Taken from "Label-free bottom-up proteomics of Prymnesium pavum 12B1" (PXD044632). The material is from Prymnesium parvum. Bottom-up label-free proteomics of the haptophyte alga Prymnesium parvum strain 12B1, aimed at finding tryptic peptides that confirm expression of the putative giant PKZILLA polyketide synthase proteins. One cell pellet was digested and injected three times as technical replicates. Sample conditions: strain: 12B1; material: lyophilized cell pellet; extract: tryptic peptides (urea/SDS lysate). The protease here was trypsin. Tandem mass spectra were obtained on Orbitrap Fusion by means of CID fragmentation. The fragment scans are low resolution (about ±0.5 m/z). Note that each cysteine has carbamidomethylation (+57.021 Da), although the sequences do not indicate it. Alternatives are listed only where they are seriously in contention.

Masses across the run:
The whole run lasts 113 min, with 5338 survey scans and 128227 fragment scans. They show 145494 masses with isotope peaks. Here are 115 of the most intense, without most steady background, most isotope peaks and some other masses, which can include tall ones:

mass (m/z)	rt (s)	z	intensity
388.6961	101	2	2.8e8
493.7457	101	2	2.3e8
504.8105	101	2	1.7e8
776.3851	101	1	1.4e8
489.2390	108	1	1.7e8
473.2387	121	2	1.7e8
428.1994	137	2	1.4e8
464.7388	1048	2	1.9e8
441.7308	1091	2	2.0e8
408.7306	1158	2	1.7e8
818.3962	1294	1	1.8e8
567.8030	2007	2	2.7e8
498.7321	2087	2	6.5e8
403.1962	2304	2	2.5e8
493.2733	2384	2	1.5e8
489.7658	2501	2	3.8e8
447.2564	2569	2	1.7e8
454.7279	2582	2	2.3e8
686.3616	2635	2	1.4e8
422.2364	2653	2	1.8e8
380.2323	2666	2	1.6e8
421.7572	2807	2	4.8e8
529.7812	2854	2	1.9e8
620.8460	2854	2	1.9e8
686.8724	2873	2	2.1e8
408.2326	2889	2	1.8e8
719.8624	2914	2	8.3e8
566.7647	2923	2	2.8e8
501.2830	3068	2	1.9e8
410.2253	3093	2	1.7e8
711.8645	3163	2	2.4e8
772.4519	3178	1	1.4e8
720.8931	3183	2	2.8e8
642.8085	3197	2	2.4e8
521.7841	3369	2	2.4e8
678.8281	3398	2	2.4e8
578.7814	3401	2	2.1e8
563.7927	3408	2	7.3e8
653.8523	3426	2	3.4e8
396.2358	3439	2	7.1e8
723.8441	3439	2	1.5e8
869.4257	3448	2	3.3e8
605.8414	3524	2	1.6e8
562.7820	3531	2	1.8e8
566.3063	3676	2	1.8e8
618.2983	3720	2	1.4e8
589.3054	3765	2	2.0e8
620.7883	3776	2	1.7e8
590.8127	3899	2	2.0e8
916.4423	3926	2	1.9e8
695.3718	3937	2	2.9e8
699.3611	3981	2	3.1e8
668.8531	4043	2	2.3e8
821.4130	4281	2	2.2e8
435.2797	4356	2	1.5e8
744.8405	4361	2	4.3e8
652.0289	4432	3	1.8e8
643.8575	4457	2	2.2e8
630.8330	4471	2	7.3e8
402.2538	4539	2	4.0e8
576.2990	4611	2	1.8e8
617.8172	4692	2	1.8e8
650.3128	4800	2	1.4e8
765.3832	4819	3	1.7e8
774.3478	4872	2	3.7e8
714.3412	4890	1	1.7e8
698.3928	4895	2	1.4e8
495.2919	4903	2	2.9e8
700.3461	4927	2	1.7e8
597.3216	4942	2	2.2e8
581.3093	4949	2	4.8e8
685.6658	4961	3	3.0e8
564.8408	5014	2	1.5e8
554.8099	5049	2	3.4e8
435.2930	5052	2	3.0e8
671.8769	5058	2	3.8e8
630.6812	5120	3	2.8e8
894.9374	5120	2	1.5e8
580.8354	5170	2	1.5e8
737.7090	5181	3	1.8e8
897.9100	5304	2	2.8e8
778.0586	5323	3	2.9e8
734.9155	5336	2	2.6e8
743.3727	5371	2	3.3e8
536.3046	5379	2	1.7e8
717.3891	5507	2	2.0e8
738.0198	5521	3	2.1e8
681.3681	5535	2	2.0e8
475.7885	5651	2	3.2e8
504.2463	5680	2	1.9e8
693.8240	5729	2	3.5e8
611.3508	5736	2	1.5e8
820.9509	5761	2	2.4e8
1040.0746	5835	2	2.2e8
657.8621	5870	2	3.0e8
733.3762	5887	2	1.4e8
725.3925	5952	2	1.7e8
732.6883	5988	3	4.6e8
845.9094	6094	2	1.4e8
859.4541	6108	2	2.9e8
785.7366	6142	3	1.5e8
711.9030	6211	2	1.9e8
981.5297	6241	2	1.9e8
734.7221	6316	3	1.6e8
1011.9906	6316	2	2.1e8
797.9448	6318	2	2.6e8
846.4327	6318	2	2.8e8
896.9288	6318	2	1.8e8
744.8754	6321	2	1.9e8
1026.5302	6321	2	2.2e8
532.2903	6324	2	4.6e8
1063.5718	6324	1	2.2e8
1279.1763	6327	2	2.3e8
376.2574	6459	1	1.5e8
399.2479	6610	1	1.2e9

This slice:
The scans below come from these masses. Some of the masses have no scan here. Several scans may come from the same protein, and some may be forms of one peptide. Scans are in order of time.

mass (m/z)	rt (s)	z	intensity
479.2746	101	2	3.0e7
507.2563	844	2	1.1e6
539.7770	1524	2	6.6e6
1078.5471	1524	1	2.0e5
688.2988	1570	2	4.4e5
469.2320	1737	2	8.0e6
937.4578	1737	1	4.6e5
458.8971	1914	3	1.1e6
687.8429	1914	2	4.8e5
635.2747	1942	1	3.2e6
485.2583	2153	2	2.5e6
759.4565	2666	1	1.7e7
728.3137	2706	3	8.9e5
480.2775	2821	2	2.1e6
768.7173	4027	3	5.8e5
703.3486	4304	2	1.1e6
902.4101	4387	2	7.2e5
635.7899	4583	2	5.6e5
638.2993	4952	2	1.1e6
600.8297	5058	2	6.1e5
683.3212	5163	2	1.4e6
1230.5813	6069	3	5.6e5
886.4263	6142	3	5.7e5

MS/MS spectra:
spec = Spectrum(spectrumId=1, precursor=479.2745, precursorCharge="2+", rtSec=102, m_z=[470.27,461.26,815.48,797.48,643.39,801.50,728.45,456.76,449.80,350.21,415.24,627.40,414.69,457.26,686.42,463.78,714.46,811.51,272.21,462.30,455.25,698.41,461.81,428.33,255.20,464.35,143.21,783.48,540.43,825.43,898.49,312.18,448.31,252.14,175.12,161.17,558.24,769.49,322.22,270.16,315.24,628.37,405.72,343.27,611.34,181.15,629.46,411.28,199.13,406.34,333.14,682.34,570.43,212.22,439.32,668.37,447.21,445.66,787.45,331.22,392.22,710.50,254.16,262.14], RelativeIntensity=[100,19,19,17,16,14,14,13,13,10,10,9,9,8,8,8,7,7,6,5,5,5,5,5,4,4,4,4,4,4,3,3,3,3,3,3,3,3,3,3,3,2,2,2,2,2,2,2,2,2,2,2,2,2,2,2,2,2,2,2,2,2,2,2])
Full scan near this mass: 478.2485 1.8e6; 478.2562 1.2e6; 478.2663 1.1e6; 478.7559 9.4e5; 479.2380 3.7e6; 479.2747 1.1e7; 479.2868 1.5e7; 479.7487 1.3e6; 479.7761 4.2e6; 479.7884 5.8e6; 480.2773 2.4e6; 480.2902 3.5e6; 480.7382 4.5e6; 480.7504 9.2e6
Labelled peaks: no assignments
ID: unknown

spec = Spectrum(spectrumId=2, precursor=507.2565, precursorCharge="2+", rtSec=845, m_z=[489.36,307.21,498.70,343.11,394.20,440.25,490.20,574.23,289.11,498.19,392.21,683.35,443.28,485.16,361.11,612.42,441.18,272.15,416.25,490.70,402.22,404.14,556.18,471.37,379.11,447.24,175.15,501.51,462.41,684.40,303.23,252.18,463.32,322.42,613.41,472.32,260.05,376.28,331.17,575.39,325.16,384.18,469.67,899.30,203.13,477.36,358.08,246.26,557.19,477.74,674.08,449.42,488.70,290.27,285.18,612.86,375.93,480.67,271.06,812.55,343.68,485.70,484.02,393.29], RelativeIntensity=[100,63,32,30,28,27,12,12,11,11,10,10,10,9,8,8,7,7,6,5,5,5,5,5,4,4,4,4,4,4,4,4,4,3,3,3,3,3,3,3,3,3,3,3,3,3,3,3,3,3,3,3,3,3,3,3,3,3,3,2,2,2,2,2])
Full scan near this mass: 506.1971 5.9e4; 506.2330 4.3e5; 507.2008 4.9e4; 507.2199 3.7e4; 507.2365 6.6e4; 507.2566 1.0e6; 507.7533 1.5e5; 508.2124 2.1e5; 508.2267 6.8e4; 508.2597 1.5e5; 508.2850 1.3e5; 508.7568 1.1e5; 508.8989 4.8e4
Labelled peaks: {"175.15": "y1 +R", "612.42": "y5", "812.55": "y7 +EA", "331.17": "b4", "402.22": "b5 +A", "489.36": "b6 +S", "384.18": "b5-18", "303.23": "a4", "683.35": "b8 or y6", "498.70": "precursor-18^2", "490.20": "b6+i"}
ID: SGGEASPPRR, 0.70
Source protein: Uncharacterized protein (AB1Y20_012271, A0AB34IRB4), if the peptide is right

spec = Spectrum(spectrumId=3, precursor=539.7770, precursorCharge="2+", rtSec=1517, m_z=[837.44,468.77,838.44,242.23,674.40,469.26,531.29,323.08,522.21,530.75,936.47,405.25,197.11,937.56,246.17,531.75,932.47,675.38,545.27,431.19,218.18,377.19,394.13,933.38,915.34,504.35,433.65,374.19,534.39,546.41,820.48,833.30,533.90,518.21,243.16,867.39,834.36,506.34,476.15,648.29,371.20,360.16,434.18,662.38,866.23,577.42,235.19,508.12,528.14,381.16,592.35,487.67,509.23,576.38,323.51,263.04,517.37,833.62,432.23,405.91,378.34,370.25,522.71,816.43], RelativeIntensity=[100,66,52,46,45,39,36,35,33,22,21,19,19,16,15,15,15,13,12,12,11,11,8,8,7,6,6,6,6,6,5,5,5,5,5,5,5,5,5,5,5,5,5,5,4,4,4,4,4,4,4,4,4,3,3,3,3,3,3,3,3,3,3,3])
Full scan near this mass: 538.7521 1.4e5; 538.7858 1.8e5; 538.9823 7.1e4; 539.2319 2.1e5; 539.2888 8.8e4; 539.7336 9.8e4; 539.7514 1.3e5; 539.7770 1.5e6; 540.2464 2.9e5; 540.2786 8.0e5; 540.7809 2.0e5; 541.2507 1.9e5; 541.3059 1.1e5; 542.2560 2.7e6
Labelled peaks: {"246.17": "y2 +VK", "374.19": "y3 +Q", "431.19": "y4 +G", "545.27": "y5 +N", "674.40": "y6 +E", "837.44": "y7 +Y", "936.47": "y8 +V", "468.77": "y8^2", "242.23": "b3 +AAV", "405.25": "b4 +Y", "534.39": "b5 +E", "648.29": "b6 +N", "833.30": "b8 +GQ", "932.47": "b9 +V", "820.48": "y7-17", "816.43": "b8-17", "377.19": "a4", "530.75": "precursor-18^2", "432.23": "y4+i", "546.41": "y5+i", "675.38": "y6+i", "838.44": "y7+i", "933.38": "b9+i", "937.56": "y8+i"}
ID: AAVYENGQVK, 0.99
Source protein: Glycolipid transfer protein domain-containing protein (AB1Y20_016855, A0AB34I9A9)

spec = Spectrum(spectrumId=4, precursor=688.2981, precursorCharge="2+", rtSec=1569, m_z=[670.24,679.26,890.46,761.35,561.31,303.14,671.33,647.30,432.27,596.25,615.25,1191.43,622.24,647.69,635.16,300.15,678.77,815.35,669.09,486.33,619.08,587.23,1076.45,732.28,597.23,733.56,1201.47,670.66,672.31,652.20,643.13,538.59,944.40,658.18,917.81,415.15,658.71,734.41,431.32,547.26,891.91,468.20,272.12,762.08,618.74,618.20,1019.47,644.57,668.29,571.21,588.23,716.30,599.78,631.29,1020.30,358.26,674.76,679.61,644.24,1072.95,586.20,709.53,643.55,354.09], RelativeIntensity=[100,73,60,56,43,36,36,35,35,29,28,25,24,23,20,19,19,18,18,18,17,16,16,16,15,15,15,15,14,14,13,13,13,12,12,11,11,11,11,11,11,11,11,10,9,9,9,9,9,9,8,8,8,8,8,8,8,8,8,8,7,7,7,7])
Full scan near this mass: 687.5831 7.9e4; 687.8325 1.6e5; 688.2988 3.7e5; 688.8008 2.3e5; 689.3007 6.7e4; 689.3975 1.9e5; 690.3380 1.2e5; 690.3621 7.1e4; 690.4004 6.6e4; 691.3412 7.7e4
Labelled peaks: {"303.14": "y2 +QR", "432.27": "y3 +E", "561.31": "y4 +E", "761.35": "y6 +AE", "890.46": "y7 +E", "1019.47": "y8 +E", "1076.45": "y9 +G", "1191.43": "y10 +D", "596.25": "y10^2", "300.15": "b3 +LAD", "486.33": "b5 +GE", "615.25": "b6 +E", "815.35": "b8 +AE", "944.40": "b9 +E", "1201.47": "b11 +EQ", "468.20": "b5-18", "668.29": "b7-18", "272.12": "a3", "587.23": "a6 or y10-18^2", "679.26": "precursor-18^2"}
ID: LADGEEAEEEQR, 0.99
Source protein: Peptidyl-prolyl cis-trans isomerase (AB1Y20_010031, A0AB34K390)

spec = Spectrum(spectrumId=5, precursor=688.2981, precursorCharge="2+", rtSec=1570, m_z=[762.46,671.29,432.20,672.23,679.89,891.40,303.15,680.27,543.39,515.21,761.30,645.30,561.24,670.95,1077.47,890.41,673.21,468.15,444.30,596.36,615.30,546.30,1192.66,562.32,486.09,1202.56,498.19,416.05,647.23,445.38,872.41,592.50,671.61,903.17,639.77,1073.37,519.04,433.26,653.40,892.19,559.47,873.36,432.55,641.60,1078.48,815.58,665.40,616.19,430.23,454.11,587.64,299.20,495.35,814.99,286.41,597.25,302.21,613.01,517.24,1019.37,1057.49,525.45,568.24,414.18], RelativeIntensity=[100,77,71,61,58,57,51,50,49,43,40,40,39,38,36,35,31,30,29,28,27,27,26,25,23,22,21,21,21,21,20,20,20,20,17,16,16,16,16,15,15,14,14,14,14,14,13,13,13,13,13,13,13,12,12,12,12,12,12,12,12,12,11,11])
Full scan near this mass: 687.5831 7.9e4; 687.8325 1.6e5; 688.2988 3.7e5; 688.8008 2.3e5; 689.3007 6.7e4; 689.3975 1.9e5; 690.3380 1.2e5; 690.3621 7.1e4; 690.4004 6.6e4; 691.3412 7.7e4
The same precursor as scan 4 and at about the same time. The peaks in common include that scan's b6, y2, y3, y4, y6, y7, y8 and y10^2.
Labelled peaks: {"303.15": "y2 +QR", "432.20": "y3 +E", "561.24": "y4 +E", "761.30": "y6 +AE", "890.41": "y7 +E", "1019.37": "y8 +E", "596.36": "y10^2 +DG", "486.09": "b5", "615.30": "b6 +E", "1073.37": "b10", "414.18": "y3-18", "468.15": "b5-18", "680.27": "precursor-17^2", "616.19": "b6+i"}
ID: LADGEEAEEEQR, 0.99
Source protein: Peptidyl-prolyl cis-trans isomerase (AB1Y20_010031, A0AB34K390)

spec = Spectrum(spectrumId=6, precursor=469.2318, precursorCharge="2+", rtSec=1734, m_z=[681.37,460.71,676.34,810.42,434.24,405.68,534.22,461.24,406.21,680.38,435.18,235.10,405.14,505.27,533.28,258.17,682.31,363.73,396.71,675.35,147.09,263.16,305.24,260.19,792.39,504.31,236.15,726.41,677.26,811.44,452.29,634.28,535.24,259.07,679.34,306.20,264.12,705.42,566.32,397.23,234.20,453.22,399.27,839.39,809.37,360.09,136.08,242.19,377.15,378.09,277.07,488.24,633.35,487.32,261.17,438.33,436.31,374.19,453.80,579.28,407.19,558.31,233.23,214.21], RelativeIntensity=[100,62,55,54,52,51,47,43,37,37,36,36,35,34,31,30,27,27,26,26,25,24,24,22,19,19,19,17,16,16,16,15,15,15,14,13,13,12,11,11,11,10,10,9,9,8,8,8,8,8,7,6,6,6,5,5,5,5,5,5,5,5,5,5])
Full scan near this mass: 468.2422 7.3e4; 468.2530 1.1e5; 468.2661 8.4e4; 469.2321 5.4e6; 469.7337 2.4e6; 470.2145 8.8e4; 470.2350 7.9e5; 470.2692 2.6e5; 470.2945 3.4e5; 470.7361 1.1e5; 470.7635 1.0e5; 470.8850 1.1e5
Labelled peaks: {"147.09": "y1 +K", "234.20": "y2 +S", "305.24": "y3 +A", "434.24": "y4 +E", "533.28": "y5 +V", "680.38": "y6 +F", "809.37": "y7 +E", "405.68": "y7^2", "258.17": "b3 +GAE", "504.31": "b5 +FV", "633.35": "b6 +E", "792.39": "y7-17", "377.15": "a4", "460.71": "precursor-18^2"}
ID: GAEFVEASK, 0.99
Source protein: Glycolipid transfer protein domain-containing protein (AB1Y20_016855, A0AB34I9A9)

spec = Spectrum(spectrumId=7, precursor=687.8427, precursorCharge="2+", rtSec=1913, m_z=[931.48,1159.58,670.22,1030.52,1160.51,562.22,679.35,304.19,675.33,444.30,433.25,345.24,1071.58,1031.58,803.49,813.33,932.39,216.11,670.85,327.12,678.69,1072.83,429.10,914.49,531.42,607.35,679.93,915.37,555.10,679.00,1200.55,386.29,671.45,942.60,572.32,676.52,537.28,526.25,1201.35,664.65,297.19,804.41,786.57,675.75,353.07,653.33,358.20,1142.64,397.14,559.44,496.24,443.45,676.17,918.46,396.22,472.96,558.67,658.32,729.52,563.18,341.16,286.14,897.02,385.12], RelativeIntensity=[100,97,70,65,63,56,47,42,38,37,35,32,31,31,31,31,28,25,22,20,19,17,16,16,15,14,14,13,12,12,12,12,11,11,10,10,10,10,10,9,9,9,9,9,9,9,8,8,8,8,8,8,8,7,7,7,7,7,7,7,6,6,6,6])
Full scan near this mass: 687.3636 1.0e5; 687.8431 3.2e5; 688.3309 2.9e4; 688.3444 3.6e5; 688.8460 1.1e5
Labelled peaks: {"304.19": "y2 +ER", "433.25": "y3 +E", "562.22": "y4 +E", "675.33": "y5 +L", "803.49": "y6 +Q", "931.48": "y7 +Q", "1030.52": "y8 +V", "1159.58": "y9 +E", "216.11": "b2 +SK", "345.24": "b3 +E", "444.30": "b4 +V", "572.32": "b5 +Q", "813.33": "b7 +QL", "942.60": "b8 +E", "1071.58": "b9 +E", "1200.55": "b10 +E", "286.14": "y2-18", "658.32": "y5-17", "1142.64": "y9-17", "327.12": "b3-18", "914.49": "y7-17 or a8", "678.69": "precursor-18^2", "563.18": "y4+i", "804.41": "y6+i", "932.39": "y7+i", "1031.58": "y8+i", "1160.51": "y9+i", "1201.35": "b10+i"}
ID: SKEVQQLEEER, 0.99
Source protein: EF-hand domain-containing protein (AB1Y20_006046, A0AB34J3R9)

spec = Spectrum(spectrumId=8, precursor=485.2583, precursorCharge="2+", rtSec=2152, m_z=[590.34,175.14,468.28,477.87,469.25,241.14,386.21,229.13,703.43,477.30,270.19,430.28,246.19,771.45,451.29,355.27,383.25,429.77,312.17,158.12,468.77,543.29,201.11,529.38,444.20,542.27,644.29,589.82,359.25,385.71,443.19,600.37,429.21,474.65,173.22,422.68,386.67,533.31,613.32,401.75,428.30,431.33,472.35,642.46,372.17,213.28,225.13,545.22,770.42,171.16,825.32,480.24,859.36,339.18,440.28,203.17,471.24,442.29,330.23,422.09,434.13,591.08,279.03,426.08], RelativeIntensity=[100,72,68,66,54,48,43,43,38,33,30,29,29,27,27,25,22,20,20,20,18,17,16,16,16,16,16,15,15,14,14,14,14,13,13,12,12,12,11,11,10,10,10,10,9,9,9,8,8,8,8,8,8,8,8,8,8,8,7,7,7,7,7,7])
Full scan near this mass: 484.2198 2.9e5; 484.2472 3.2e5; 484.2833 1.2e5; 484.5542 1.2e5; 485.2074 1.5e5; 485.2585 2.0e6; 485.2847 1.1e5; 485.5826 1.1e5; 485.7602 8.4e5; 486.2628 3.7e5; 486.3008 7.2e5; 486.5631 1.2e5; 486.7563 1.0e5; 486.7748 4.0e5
Labelled peaks: no assignments
ID: no confident match

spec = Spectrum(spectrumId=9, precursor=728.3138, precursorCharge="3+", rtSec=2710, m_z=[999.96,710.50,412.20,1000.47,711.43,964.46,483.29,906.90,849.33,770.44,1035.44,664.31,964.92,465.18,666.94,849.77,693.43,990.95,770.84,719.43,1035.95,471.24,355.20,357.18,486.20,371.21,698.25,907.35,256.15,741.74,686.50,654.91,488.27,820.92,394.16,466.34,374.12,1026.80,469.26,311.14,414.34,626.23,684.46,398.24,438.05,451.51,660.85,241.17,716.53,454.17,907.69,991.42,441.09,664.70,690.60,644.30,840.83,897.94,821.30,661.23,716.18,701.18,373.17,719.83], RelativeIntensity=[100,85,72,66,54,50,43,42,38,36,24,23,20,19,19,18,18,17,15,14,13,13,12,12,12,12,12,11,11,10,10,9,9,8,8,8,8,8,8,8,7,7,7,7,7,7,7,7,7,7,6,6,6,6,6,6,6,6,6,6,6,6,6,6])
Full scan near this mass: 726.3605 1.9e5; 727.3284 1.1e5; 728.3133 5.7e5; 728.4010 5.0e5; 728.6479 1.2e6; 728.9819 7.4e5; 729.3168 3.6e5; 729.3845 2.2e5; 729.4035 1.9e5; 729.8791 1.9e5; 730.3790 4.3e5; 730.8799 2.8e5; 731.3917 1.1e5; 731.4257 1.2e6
Labelled peaks: {"311.14": "y6^2", "698.25": "y13^2", "741.74": "y14^2 +S", "770.44": "y15^2 +G", "820.92": "y16^2 +T", "849.33": "y17^2 +G", "906.90": "y18^2 +D", "964.46": "y19^2 +D", "999.96": "y20^2 +A", "1035.44": "y21^2 +A", "256.15": "b3 +IAA", "371.21": "b4 +D", "486.20": "b5 +D", "644.30": "b7 +GT", "701.18": "b8 +G", "897.94": "y18-18^2", "990.95": "y20-18^2", "626.23": "b7-18"}
ID: IAADDGTGSENSYGHSGFGQGR, 0.99
Source protein: RRM domain-containing protein (AB1Y20_007863, A0AB34IT88)

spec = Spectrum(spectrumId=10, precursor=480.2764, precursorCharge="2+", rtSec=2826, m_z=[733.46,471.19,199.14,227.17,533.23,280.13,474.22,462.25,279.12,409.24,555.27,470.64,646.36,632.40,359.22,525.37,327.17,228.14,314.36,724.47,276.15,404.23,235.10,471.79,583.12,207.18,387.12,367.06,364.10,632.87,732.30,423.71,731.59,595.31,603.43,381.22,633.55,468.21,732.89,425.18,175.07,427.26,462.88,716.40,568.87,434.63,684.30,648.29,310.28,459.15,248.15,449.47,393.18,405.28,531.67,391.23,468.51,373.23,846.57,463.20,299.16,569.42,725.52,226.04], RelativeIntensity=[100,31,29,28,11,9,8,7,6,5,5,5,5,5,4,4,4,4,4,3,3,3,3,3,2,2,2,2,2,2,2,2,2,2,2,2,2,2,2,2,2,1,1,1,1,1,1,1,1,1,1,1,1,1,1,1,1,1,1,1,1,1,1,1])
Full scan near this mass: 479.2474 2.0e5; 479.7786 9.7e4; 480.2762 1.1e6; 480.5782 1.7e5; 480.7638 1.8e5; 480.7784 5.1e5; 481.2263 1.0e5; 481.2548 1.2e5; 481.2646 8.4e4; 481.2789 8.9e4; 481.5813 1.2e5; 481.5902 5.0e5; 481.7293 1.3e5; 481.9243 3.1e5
Labelled peaks: {"276.15": "y2 +TR", "404.23": "y3 +Q", "533.23": "y4 +E", "646.36": "y5 +I", "733.46": "y6 +S", "227.17": "b2 +LI", "387.12": "y3-17", "409.24": "b4-18", "199.14": "a2", "471.19": "precursor-18^2"}
ID: LISIEQTR, 0.99
Source protein: ABC transporter domain-containing protein (AB1Y20_018823, A0AB34JPB3)

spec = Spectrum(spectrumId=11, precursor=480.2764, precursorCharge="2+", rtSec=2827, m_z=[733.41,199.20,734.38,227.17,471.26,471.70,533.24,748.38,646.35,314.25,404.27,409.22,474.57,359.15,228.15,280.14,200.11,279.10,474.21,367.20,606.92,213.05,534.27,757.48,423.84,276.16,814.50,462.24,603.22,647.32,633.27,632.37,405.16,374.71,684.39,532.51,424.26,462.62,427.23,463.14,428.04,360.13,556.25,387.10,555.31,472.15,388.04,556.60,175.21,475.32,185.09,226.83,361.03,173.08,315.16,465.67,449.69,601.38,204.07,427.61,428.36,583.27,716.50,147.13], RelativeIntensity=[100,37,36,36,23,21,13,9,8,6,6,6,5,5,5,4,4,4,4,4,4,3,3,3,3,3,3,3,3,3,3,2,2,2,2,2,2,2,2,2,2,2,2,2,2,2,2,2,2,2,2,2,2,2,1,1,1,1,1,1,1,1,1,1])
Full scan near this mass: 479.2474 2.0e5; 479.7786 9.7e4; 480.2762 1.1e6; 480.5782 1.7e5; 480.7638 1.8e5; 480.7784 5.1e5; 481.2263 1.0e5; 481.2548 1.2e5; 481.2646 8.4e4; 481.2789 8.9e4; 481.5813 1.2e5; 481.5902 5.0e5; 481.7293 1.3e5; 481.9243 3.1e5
The same precursor as scan 10 and at about the same time. Recurring here: scan 10's b2, y2, y3, y4, y5 and y6.
Labelled peaks: {"276.16": "y2 +TR", "404.27": "y3 +Q", "533.24": "y4 +E", "646.35": "y5 +I", "733.41": "y6 +S", "367.20": "y6^2", "423.84": "y7^2 +I", "227.17": "b2 +LI", "314.25": "b3 +S", "427.23": "b4 +I", "684.39": "b6 +EQ", "409.22": "b4-18", "199.20": "a2", "757.48": "a7", "471.26": "precursor-18^2", "534.27": "y4+i", "647.32": "y5+i", "734.38": "y6+i"}
ID: LISIEQTR, 0.99
Source protein: ABC transporter domain-containing protein (AB1Y20_018823, A0AB34JPB3)

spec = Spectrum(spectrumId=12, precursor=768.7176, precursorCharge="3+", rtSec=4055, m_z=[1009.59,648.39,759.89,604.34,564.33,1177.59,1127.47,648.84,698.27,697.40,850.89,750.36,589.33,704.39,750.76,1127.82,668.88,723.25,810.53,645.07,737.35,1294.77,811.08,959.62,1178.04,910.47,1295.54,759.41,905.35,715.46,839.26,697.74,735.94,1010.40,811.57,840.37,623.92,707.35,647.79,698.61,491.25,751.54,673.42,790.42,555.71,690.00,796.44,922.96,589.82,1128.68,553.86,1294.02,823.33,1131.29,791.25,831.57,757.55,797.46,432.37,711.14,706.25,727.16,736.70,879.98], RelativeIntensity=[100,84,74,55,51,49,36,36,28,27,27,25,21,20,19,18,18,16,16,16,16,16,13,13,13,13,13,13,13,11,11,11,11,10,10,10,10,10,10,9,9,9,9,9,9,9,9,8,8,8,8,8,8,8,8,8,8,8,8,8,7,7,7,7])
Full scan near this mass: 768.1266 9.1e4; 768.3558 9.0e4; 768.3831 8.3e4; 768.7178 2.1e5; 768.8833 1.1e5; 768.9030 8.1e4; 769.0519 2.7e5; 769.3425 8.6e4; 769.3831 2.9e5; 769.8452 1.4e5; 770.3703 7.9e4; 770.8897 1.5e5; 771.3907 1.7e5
Labelled peaks: {"432.37": "y4", "604.34": "y6 +GD", "831.57": "y8 +NI", "959.62": "y9 +Q", "1127.47": "y11 +PA", "564.33": "y11^2", "648.39": "y13^2 +PA", "698.27": "y14^2 +V", "910.47": "b8", "1009.59": "b9 +V", "553.86": "b10^2 +P", "1177.59": "b11 +A", "589.33": "b11^2", "673.42": "b13^2 +PA", "737.35": "b14^2 +Q", "850.89": "b16^2 +NI", "1010.40": "b9+i"}
ID: MQALNHSQVPAPAQNIGDVASR, 0.90
Source protein: SAM domain-containing protein (AB1Y20_021787, A0AB34JM91)

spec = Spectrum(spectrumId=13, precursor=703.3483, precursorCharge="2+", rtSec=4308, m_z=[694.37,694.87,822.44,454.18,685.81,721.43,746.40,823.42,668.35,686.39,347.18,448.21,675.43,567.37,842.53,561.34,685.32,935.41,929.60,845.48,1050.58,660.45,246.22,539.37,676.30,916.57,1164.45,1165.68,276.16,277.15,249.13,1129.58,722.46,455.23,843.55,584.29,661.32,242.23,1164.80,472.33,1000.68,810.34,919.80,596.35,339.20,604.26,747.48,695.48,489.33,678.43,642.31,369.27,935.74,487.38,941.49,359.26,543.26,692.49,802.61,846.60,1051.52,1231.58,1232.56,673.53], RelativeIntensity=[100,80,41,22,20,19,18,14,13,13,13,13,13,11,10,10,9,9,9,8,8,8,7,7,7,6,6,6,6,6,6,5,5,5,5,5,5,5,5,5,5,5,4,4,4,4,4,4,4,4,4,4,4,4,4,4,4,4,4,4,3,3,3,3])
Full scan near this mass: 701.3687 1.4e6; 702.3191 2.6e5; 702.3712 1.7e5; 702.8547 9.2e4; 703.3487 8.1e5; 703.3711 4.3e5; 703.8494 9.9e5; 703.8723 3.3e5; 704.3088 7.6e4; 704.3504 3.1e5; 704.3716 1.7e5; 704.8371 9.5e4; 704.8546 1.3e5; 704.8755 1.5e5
Labelled peaks: {"276.16": "y2 +EK", "347.18": "y3 +A", "448.21": "y4 +T", "561.34": "y5 +L", "721.43": "y6 +C", "822.44": "y7 +T", "935.41": "y8 +L", "1050.58": "y9 +D", "1164.45": "y10 +N", "242.23": "b2 +QL", "584.29": "b5 +NDL", "685.32": "b6 +T", "845.48": "b7 +C", "543.26": "y5-18", "339.20": "b3-17", "454.18": "b4-17", "567.37": "b5-17", "668.35": "b6-17", "941.49": "b8-17", "1231.58": "a11", "694.37": "precursor-18^2", "455.23": "b4-17+i", "722.46": "y6+i", "823.42": "y7+i", "846.60": "b7+i", "1051.52": "y9+i"}
ID: QLNDLTCLTAEK, 0.99
Source protein: SAM domain-containing protein (AB1Y20_021787, A0AB34JM91)

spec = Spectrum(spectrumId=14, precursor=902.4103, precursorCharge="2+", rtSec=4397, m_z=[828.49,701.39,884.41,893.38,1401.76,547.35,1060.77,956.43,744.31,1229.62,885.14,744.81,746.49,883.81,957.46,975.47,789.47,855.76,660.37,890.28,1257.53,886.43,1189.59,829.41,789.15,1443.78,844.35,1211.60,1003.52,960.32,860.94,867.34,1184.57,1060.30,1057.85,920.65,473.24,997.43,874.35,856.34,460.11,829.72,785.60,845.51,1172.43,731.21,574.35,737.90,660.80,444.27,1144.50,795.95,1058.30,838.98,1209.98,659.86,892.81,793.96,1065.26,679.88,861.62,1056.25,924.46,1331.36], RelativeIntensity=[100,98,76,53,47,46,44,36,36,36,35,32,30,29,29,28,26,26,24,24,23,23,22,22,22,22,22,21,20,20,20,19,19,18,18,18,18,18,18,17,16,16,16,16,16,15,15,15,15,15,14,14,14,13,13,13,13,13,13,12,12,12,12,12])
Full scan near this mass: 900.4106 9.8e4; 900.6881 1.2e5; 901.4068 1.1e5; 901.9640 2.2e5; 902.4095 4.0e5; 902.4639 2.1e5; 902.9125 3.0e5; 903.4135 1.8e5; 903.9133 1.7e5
Labelled peaks: {"547.35": "y5", "660.37": "y6 +L", "789.47": "y7 +E", "1003.52": "y9 +TL", "1060.77": "y10 +G", "1189.59": "y11 +E", "1401.76": "y13 +PD", "701.39": "y13^2", "744.81": "y14^2 +S", "744.31": "b7", "1144.50": "b11", "1257.53": "b12 +L", "1443.78": "b14 +GE", "473.24": "y4-17", "884.41": "b9-18", "997.43": "b10-18", "874.35": "a9 or y16^2", "893.38": "precursor-18^2"}
ID: GEESPDEGTLELGESVR, 0.99
Source protein: ABC transporter domain-containing protein (AB1Y20_018823, A0AB34JPB3)

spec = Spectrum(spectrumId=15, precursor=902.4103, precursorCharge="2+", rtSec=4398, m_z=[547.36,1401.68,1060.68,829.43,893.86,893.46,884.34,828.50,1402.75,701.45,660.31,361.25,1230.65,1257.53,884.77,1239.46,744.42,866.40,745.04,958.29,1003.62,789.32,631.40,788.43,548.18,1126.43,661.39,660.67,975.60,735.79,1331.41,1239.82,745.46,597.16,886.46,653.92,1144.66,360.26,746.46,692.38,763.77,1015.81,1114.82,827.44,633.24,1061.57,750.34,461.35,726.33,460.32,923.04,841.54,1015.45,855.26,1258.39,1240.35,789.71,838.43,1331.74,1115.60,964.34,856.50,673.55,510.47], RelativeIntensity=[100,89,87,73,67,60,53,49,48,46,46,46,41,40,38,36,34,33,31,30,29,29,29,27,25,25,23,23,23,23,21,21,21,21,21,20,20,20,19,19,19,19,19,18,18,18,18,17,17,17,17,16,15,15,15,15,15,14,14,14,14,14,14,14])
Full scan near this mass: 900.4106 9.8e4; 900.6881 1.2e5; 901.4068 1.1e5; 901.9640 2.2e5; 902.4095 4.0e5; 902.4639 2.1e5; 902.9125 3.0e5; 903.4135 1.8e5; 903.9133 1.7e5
The same precursor as scan 14 and at about the same time. The peaks in common include scan 14's y5, y6, y7, y9, y10, y13, y13^2 and y14^2.
Labelled peaks: {"361.25": "y3 +SVR", "547.36": "y5 +GE", "660.31": "y6 +L", "789.32": "y7 +E", "1003.62": "y9 +TL", "1060.68": "y10 +G", "1401.68": "y13 +PDE", "701.45": "y13^2", "745.04": "y14^2 +S", "744.42": "b7", "1015.45": "b10 +GTL", "1257.53": "b12 +EL", "597.16": "b6-18", "726.33": "b7-18", "884.34": "b9-18", "1126.43": "b11-18", "893.86": "precursor-18^2", "548.18": "y5+i", "1061.57": "y10+i", "1258.39": "b12+i", "1402.75": "y13+i"}
ID: GEESPDEGTLELGESVR, 0.99
Source protein: ABC transporter domain-containing protein (AB1Y20_018823, A0AB34JPB3)

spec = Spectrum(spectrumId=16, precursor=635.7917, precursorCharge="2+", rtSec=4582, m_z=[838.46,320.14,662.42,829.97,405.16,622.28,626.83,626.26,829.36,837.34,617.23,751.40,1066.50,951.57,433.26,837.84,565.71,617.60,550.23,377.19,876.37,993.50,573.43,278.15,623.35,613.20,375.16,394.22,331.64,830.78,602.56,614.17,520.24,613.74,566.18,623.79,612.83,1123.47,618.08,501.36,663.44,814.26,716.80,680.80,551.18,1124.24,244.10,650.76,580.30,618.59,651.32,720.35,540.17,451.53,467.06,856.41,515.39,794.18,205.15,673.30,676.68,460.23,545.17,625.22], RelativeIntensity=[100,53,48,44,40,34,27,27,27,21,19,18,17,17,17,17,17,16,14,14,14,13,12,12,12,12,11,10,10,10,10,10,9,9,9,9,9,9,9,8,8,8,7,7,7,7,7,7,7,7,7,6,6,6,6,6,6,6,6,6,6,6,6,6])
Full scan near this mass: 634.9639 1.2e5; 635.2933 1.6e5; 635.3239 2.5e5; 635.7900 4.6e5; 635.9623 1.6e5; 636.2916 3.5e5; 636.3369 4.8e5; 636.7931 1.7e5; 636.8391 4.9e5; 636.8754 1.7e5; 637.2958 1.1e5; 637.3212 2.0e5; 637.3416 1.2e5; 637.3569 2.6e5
Labelled peaks: {"278.15": "y2 +MK", "377.19": "y3 +V", "751.40": "y6 +DCV", "838.46": "y7 +S", "951.57": "y8 +I", "1066.50": "y9 +D", "1123.47": "y10 +G", "205.15": "b2 +FG", "320.14": "b3 +D", "433.26": "b4 +I", "520.24": "b5 +S", "993.50": "b9", "617.23": "b6-18", "876.37": "b8-18", "405.16": "a4", "626.83": "precursor-18^2"}
ID: FGDISDCVVMK, 0.99
Source protein: RRM domain-containing protein (AB1Y20_007863, A0AB34IT88)

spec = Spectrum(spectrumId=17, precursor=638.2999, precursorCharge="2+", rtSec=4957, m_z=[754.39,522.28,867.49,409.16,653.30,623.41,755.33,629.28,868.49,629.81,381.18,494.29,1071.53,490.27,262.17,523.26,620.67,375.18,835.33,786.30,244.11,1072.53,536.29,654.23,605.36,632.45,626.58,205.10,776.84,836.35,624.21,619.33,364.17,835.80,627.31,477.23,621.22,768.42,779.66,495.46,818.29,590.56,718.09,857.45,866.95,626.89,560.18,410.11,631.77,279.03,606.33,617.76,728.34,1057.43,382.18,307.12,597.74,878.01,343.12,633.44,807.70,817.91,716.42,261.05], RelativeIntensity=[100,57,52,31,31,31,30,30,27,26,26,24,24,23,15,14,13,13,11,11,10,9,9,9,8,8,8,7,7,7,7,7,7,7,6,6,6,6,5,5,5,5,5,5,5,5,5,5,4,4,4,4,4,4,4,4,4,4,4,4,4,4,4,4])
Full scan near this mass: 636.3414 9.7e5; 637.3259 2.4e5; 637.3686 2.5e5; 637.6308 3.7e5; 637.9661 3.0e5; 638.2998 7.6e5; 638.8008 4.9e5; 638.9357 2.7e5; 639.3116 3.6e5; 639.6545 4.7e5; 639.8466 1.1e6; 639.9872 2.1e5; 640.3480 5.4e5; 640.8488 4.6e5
Labelled peaks: {"261.05": "y2 +NK", "375.18": "y3 +N", "490.27": "y4 +D", "653.30": "y5 +Y", "754.39": "y6 +T", "867.49": "y7 +I", "1071.53": "y9 +GF", "536.29": "y9^2", "205.10": "b2 +GF", "262.17": "b3 +G", "409.16": "b4 +F", "522.28": "b5 +I", "623.41": "b6 +T", "786.30": "b7 +Y", "605.36": "b6-18", "768.42": "b7-18", "381.18": "a4", "494.29": "a5", "244.11": "b3-18 or y2-17", "629.28": "precursor-18^2", "410.11": "b4+i", "523.26": "b5+i", "606.33": "b6-18+i", "624.21": "b6+i", "654.23": "y5+i", "755.33": "y6+i", "868.49": "y7+i", "1072.53": "y9+i"}
ID: GFGFITYDNNK, 0.99
Source protein: RRM domain-containing protein (AB1Y20_007863, A0AB34IT88)

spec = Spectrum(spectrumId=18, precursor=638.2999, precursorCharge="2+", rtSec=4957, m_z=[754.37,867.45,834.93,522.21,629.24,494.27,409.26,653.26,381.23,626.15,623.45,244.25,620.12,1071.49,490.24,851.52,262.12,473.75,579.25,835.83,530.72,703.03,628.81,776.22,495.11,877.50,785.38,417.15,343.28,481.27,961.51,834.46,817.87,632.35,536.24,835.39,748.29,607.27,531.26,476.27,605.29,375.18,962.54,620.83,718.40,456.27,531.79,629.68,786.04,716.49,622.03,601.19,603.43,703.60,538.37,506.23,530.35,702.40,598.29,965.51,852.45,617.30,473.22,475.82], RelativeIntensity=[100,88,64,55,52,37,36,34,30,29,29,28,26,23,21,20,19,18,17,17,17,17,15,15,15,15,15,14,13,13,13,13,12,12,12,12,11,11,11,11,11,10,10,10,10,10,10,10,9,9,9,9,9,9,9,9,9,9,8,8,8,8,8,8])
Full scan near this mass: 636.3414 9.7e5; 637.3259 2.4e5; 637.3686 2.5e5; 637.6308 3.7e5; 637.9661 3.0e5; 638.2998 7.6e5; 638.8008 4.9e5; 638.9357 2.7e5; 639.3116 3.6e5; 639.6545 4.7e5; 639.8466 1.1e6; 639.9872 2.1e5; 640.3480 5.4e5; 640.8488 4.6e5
The same precursor as scan 17 and at about the same time. The peaks in common include that scan's b6, y3, y4, y5, y6, y7, y9 and y9^2.
Labelled peaks: {"375.18": "y3 +NNK", "490.24": "y4 +D", "653.26": "y5 +Y", "754.37": "y6 +T", "867.45": "y7 +I", "1071.49": "y9 +GF", "536.24": "y9^2", "262.12": "b3 +GFG", "409.26": "b4 +F", "522.21": "b5 +I", "623.45": "b6 +T", "473.22": "y4-17", "605.29": "b6-18", "381.23": "a4", "629.24": "precursor-18^2"}
ID: GFGFITYDNNK, 0.99
Source protein: RRM domain-containing protein (AB1Y20_007863, A0AB34IT88)

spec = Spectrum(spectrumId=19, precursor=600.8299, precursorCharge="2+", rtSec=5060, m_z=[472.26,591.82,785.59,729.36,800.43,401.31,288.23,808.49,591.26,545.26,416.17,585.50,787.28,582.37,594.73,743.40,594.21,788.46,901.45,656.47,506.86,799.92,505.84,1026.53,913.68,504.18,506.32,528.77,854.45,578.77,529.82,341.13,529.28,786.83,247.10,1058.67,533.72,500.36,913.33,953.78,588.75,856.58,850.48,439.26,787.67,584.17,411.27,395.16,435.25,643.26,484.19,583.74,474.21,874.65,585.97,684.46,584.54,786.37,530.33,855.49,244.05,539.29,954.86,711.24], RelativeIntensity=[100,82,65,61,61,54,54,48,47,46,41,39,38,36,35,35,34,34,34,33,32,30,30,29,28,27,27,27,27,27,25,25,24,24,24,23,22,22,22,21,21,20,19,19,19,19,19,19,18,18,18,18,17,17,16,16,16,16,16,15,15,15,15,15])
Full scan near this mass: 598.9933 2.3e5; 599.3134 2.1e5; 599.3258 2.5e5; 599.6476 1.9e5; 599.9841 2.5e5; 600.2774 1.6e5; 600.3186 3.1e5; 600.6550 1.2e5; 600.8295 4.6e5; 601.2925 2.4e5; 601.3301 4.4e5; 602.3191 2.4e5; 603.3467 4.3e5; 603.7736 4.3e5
Labelled peaks: {"288.23": "y2 +LR", "401.31": "y3 +L", "585.50": "y5 +LA", "656.47": "y6 +A", "785.59": "y7 +E", "856.58": "y8 +A", "1058.67": "y10 +DS", "416.17": "b5", "545.26": "b6 +E", "729.36": "b8 +AL", "800.43": "b9 +A", "1026.53": "b11 +LL", "472.26": "y4 or y9^2", "591.82": "precursor-18^2"}
ID: AADSAEALALLR, 0.99
Source protein: Pentacotripeptide-repeat region of PRORP domain-containing protein (AB1Y20_003806, A0AB34J808)

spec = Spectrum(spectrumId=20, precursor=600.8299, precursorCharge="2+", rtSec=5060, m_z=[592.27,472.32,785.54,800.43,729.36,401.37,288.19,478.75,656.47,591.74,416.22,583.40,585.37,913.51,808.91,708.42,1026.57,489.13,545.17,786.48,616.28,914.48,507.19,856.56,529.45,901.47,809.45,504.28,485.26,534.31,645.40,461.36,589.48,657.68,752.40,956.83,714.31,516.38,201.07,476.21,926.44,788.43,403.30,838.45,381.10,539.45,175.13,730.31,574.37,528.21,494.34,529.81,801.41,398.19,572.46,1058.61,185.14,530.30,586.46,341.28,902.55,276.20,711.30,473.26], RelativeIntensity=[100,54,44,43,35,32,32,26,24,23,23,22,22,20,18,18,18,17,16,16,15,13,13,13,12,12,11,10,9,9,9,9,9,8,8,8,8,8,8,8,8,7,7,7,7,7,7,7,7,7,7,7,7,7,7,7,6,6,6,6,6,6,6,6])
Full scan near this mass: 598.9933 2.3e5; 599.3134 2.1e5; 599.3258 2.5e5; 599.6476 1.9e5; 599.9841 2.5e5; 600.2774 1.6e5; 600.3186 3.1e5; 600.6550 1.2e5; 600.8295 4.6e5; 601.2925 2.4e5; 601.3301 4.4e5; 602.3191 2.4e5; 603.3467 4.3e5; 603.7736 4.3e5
The same precursor as scan 19 and at about the same time. Recurring here: that scan's b11, y2, y3, y5, y6, y7, y8 and y10.
Labelled peaks: {"175.13": "y1 +R", "288.19": "y2 +L", "401.37": "y3 +L", "472.32": "y4 +A", "585.37": "y5 +L", "656.47": "y6 +A", "785.54": "y7 +E", "856.56": "y8 +A", "1058.61": "y10 +DS", "529.81": "y10^2", "416.22": "b5", "545.17": "b6 +E", "616.28": "b7 +A", "729.36": "b8 +L", "800.43": "b9 +A", "913.51": "b10 +L", "1026.57": "b11 +L", "838.45": "y8-18", "398.19": "b5-18", "528.21": "b6-17", "711.30": "b8-18", "592.27": "precursor-18^2", "473.26": "y4+i", "586.46": "y5+i", "730.31": "b8+i", "786.48": "y7+i", "801.41": "b9+i", "914.48": "b10+i"}
ID: AADSAEALALLR, 0.99
Source protein: Pentacotripeptide-repeat region of PRORP domain-containing protein (AB1Y20_003806, A0AB34J808)

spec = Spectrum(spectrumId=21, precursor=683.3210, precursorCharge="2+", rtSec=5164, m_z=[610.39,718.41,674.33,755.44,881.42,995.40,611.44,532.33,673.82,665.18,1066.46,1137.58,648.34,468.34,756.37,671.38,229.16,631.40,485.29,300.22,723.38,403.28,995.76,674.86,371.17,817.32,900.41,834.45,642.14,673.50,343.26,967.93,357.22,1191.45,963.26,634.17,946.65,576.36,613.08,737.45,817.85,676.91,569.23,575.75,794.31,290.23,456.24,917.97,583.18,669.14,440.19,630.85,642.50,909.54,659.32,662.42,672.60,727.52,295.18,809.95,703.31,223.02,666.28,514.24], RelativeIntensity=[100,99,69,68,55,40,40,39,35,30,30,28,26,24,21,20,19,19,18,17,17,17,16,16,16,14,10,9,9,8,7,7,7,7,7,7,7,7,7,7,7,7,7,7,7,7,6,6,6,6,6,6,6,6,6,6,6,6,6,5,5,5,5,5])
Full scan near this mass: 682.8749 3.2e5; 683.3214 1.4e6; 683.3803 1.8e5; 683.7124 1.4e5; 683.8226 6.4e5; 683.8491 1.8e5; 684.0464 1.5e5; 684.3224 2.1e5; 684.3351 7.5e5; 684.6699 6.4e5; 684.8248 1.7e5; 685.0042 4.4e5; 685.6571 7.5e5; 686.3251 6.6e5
Labelled peaks: {"290.23": "y2 +DR", "403.28": "y3 +L", "532.33": "y4 +E", "718.41": "y5 +W", "881.42": "y6 +Y", "995.40": "y7 +N", "1066.46": "y8 +A", "1137.58": "y9 +A", "569.23": "y9^2", "229.16": "b2 +ID", "300.22": "b3 +A", "371.17": "b4 +A", "485.29": "b5 +N", "648.34": "b6 +Y", "834.45": "b7 +W", "1191.45": "b10 +ELD", "514.24": "y4-18", "468.34": "b5-17", "631.40": "b6-17", "817.32": "b7-17", "343.26": "a4", "674.33": "precursor-18^2"}
ID: IDAANYWELDR, 0.99
Source protein: ABC transporter domain-containing protein (AB1Y20_018823, A0AB34JPB3)

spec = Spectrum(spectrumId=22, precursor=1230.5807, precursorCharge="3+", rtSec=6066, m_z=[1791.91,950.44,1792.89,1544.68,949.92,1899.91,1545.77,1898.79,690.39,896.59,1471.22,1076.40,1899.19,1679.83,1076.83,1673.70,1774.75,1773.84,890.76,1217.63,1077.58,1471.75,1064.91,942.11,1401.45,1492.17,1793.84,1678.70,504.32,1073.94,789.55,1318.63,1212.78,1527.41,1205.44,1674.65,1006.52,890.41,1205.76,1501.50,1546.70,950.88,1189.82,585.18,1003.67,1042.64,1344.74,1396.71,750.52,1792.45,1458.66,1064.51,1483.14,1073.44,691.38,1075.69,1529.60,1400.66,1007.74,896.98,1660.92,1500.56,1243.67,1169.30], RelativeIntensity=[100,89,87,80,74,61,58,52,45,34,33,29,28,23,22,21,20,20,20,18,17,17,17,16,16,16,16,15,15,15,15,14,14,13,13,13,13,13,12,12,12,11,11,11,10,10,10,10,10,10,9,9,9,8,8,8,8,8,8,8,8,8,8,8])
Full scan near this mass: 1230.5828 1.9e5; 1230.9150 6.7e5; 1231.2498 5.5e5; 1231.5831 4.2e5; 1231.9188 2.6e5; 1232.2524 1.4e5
Labelled peaks: {"504.32": "y4", "690.39": "y6 +GE", "789.55": "y7 +V", "890.41": "y8 +T", "1076.40": "y10 +GE", "1205.44": "y11 +E", "1318.63": "y12 +L", "1544.68": "y14 +PE", "1673.70": "y15 +E", "1898.79": "y17 +PQ", "950.44": "y17^2", "1006.52": "y18^2 +L", "1471.22": "y27^2", "750.52": "b7", "1003.67": "b9 +PR", "1458.66": "b14", "1678.70": "b16 +GY", "1791.91": "b17 +L", "896.59": "b17^2", "1073.94": "b20^2 +PQE", "1400.66": "b26^2", "1500.56": "b28^2 +TV", "1529.60": "b29^2 +G", "1660.92": "b16-18", "1773.84": "b17-18", "1064.51": "b20-18^2", "691.38": "y6+i", "1545.77": "y14+i", "1674.65": "y15+i", "1774.75": "b17-18+i"}
ID: EFDGTAEPRPGTSIGYLPQEPELEGETVGESLER, 0.90
Source protein: ABC transporter domain-containing protein (AB1Y20_018823, A0AB34JPB3)

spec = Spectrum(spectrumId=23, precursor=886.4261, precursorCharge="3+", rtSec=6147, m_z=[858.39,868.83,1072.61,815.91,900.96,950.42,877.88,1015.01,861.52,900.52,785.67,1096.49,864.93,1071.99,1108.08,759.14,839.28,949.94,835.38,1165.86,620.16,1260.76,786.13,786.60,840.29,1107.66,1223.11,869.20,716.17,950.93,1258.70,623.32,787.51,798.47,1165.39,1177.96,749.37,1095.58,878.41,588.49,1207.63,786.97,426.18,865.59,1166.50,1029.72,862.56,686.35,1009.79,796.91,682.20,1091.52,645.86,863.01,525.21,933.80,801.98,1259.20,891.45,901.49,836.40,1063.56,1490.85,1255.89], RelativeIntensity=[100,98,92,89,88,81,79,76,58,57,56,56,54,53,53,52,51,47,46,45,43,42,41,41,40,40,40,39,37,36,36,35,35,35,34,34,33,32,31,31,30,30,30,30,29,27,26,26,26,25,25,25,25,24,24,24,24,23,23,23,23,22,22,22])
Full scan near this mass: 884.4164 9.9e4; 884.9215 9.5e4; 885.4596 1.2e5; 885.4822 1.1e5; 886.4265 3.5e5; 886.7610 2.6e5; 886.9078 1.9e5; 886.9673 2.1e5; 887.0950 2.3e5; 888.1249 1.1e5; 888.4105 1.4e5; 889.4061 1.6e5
Labelled peaks: {"623.32": "y5", "1260.76": "y12", "716.17": "y14^2 +AV", "864.93": "y17^2 +VAQ", "900.96": "y18^2 +A", "950.42": "y19^2 +V", "1015.01": "y20^2 +E", "1071.99": "y21^2 +D", "1107.66": "y22^2 +A", "1165.39": "y23^2 +D", "839.28": "y25^3 +AD", "863.01": "y26^3 +A", "759.14": "b8", "858.39": "b9 +V", "891.45": "y18-18^2", "426.18": "b5-18"}
ID: AAADDADEVAVAQAVLAGHSGDVYSVR, 0.90
Source protein: WD40 repeat-containing protein SMU1 (AB1Y20_002497, A0AB34JC03)

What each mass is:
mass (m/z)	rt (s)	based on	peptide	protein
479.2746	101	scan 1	not assigned	-
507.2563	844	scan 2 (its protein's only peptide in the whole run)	SGGEASPPRR (uncertain)	Uncharacterized protein (A0AB34IRB4), if the peptide is right (rests on one peptide)
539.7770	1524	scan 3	AAVYENGQVK	Glycolipid transfer protein domain-containing protein (A0AB34I9A9)
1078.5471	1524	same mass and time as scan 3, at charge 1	AAVYENGQVK	Glycolipid transfer protein domain-containing protein (A0AB34I9A9)
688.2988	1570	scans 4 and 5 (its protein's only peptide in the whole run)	LADGEEAEEEQR	Peptidyl-prolyl cis-trans isomerase (A0AB34K390) (rests on one peptide)
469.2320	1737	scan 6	GAEFVEASK	Glycolipid transfer protein domain-containing protein (A0AB34I9A9)
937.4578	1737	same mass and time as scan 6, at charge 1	GAEFVEASK	Glycolipid transfer protein domain-containing protein (A0AB34I9A9)
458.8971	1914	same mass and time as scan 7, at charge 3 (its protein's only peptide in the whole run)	SKEVQQLEEER	EF-hand domain-containing protein (A0AB34J3R9) (rests on one peptide)
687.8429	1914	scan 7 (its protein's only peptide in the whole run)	SKEVQQLEEER	EF-hand domain-containing protein (A0AB34J3R9) (rests on one peptide)
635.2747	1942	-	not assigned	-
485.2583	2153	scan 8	not assigned	-
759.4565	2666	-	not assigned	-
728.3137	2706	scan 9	IAADDGTGSENSYGHSGFGQGR	RRM domain-containing protein (A0AB34IT88)
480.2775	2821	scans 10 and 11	LISIEQTR	ABC transporter domain-containing protein (A0AB34JPB3)
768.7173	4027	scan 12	MQALNHSQVPAPAQNIGDVASR	SAM domain-containing protein (A0AB34JM91)
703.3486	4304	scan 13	QLNDLTCLTAEK	SAM domain-containing protein (A0AB34JM91)
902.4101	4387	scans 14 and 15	GEESPDEGTLELGESVR	ABC transporter domain-containing protein (A0AB34JPB3)
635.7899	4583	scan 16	FGDISDCVVMK	RRM domain-containing protein (A0AB34IT88)
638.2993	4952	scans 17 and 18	GFGFITYDNNK	RRM domain-containing protein (A0AB34IT88)
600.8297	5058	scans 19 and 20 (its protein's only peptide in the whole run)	AADSAEALALLR	Pentacotripeptide-repeat region of PRORP domain-containing protein (A0AB34J808) (rests on one peptide)
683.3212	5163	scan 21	IDAANYWELDR	ABC transporter domain-containing protein (A0AB34JPB3)
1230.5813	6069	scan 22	EFDGTAEPRPGTSIGYLPQEPELEGETVGESLER	ABC transporter domain-containing protein (A0AB34JPB3)
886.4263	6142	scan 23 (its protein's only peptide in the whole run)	AAADDADEVAVAQAVLAGHSGDVYSVR	WD40 repeat-containing protein SMU1 (A0AB34JC03) (rests on one peptide)

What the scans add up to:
- Scans 3 and 6: 2 peptides of Glycolipid transfer protein domain-containing protein (AB1Y20_016855, A0AB34I9A9). These scans cover residues 16-34 of its 199 residues.
- Scans 9, 16, 17 and 18: 3 peptides of RRM domain-containing protein (AB1Y20_007863, A0AB34IT88). These scans cover residues 132-142, 290-300 and 329-350 of its 747 residues.
- Scans 10, 11, 14, 15, 21 and 22: 4 peptides of ABC transporter domain-containing protein (AB1Y20_018823, A0AB34JPB3). These scans cover residues 141-174, 216-226 and 456-480 of its 640 residues.
- Scans 12 and 13: 2 peptides of SAM domain-containing protein (AB1Y20_021787, A0AB34JM91). These scans cover residues 330-341 and 452-473 of its 486 residues.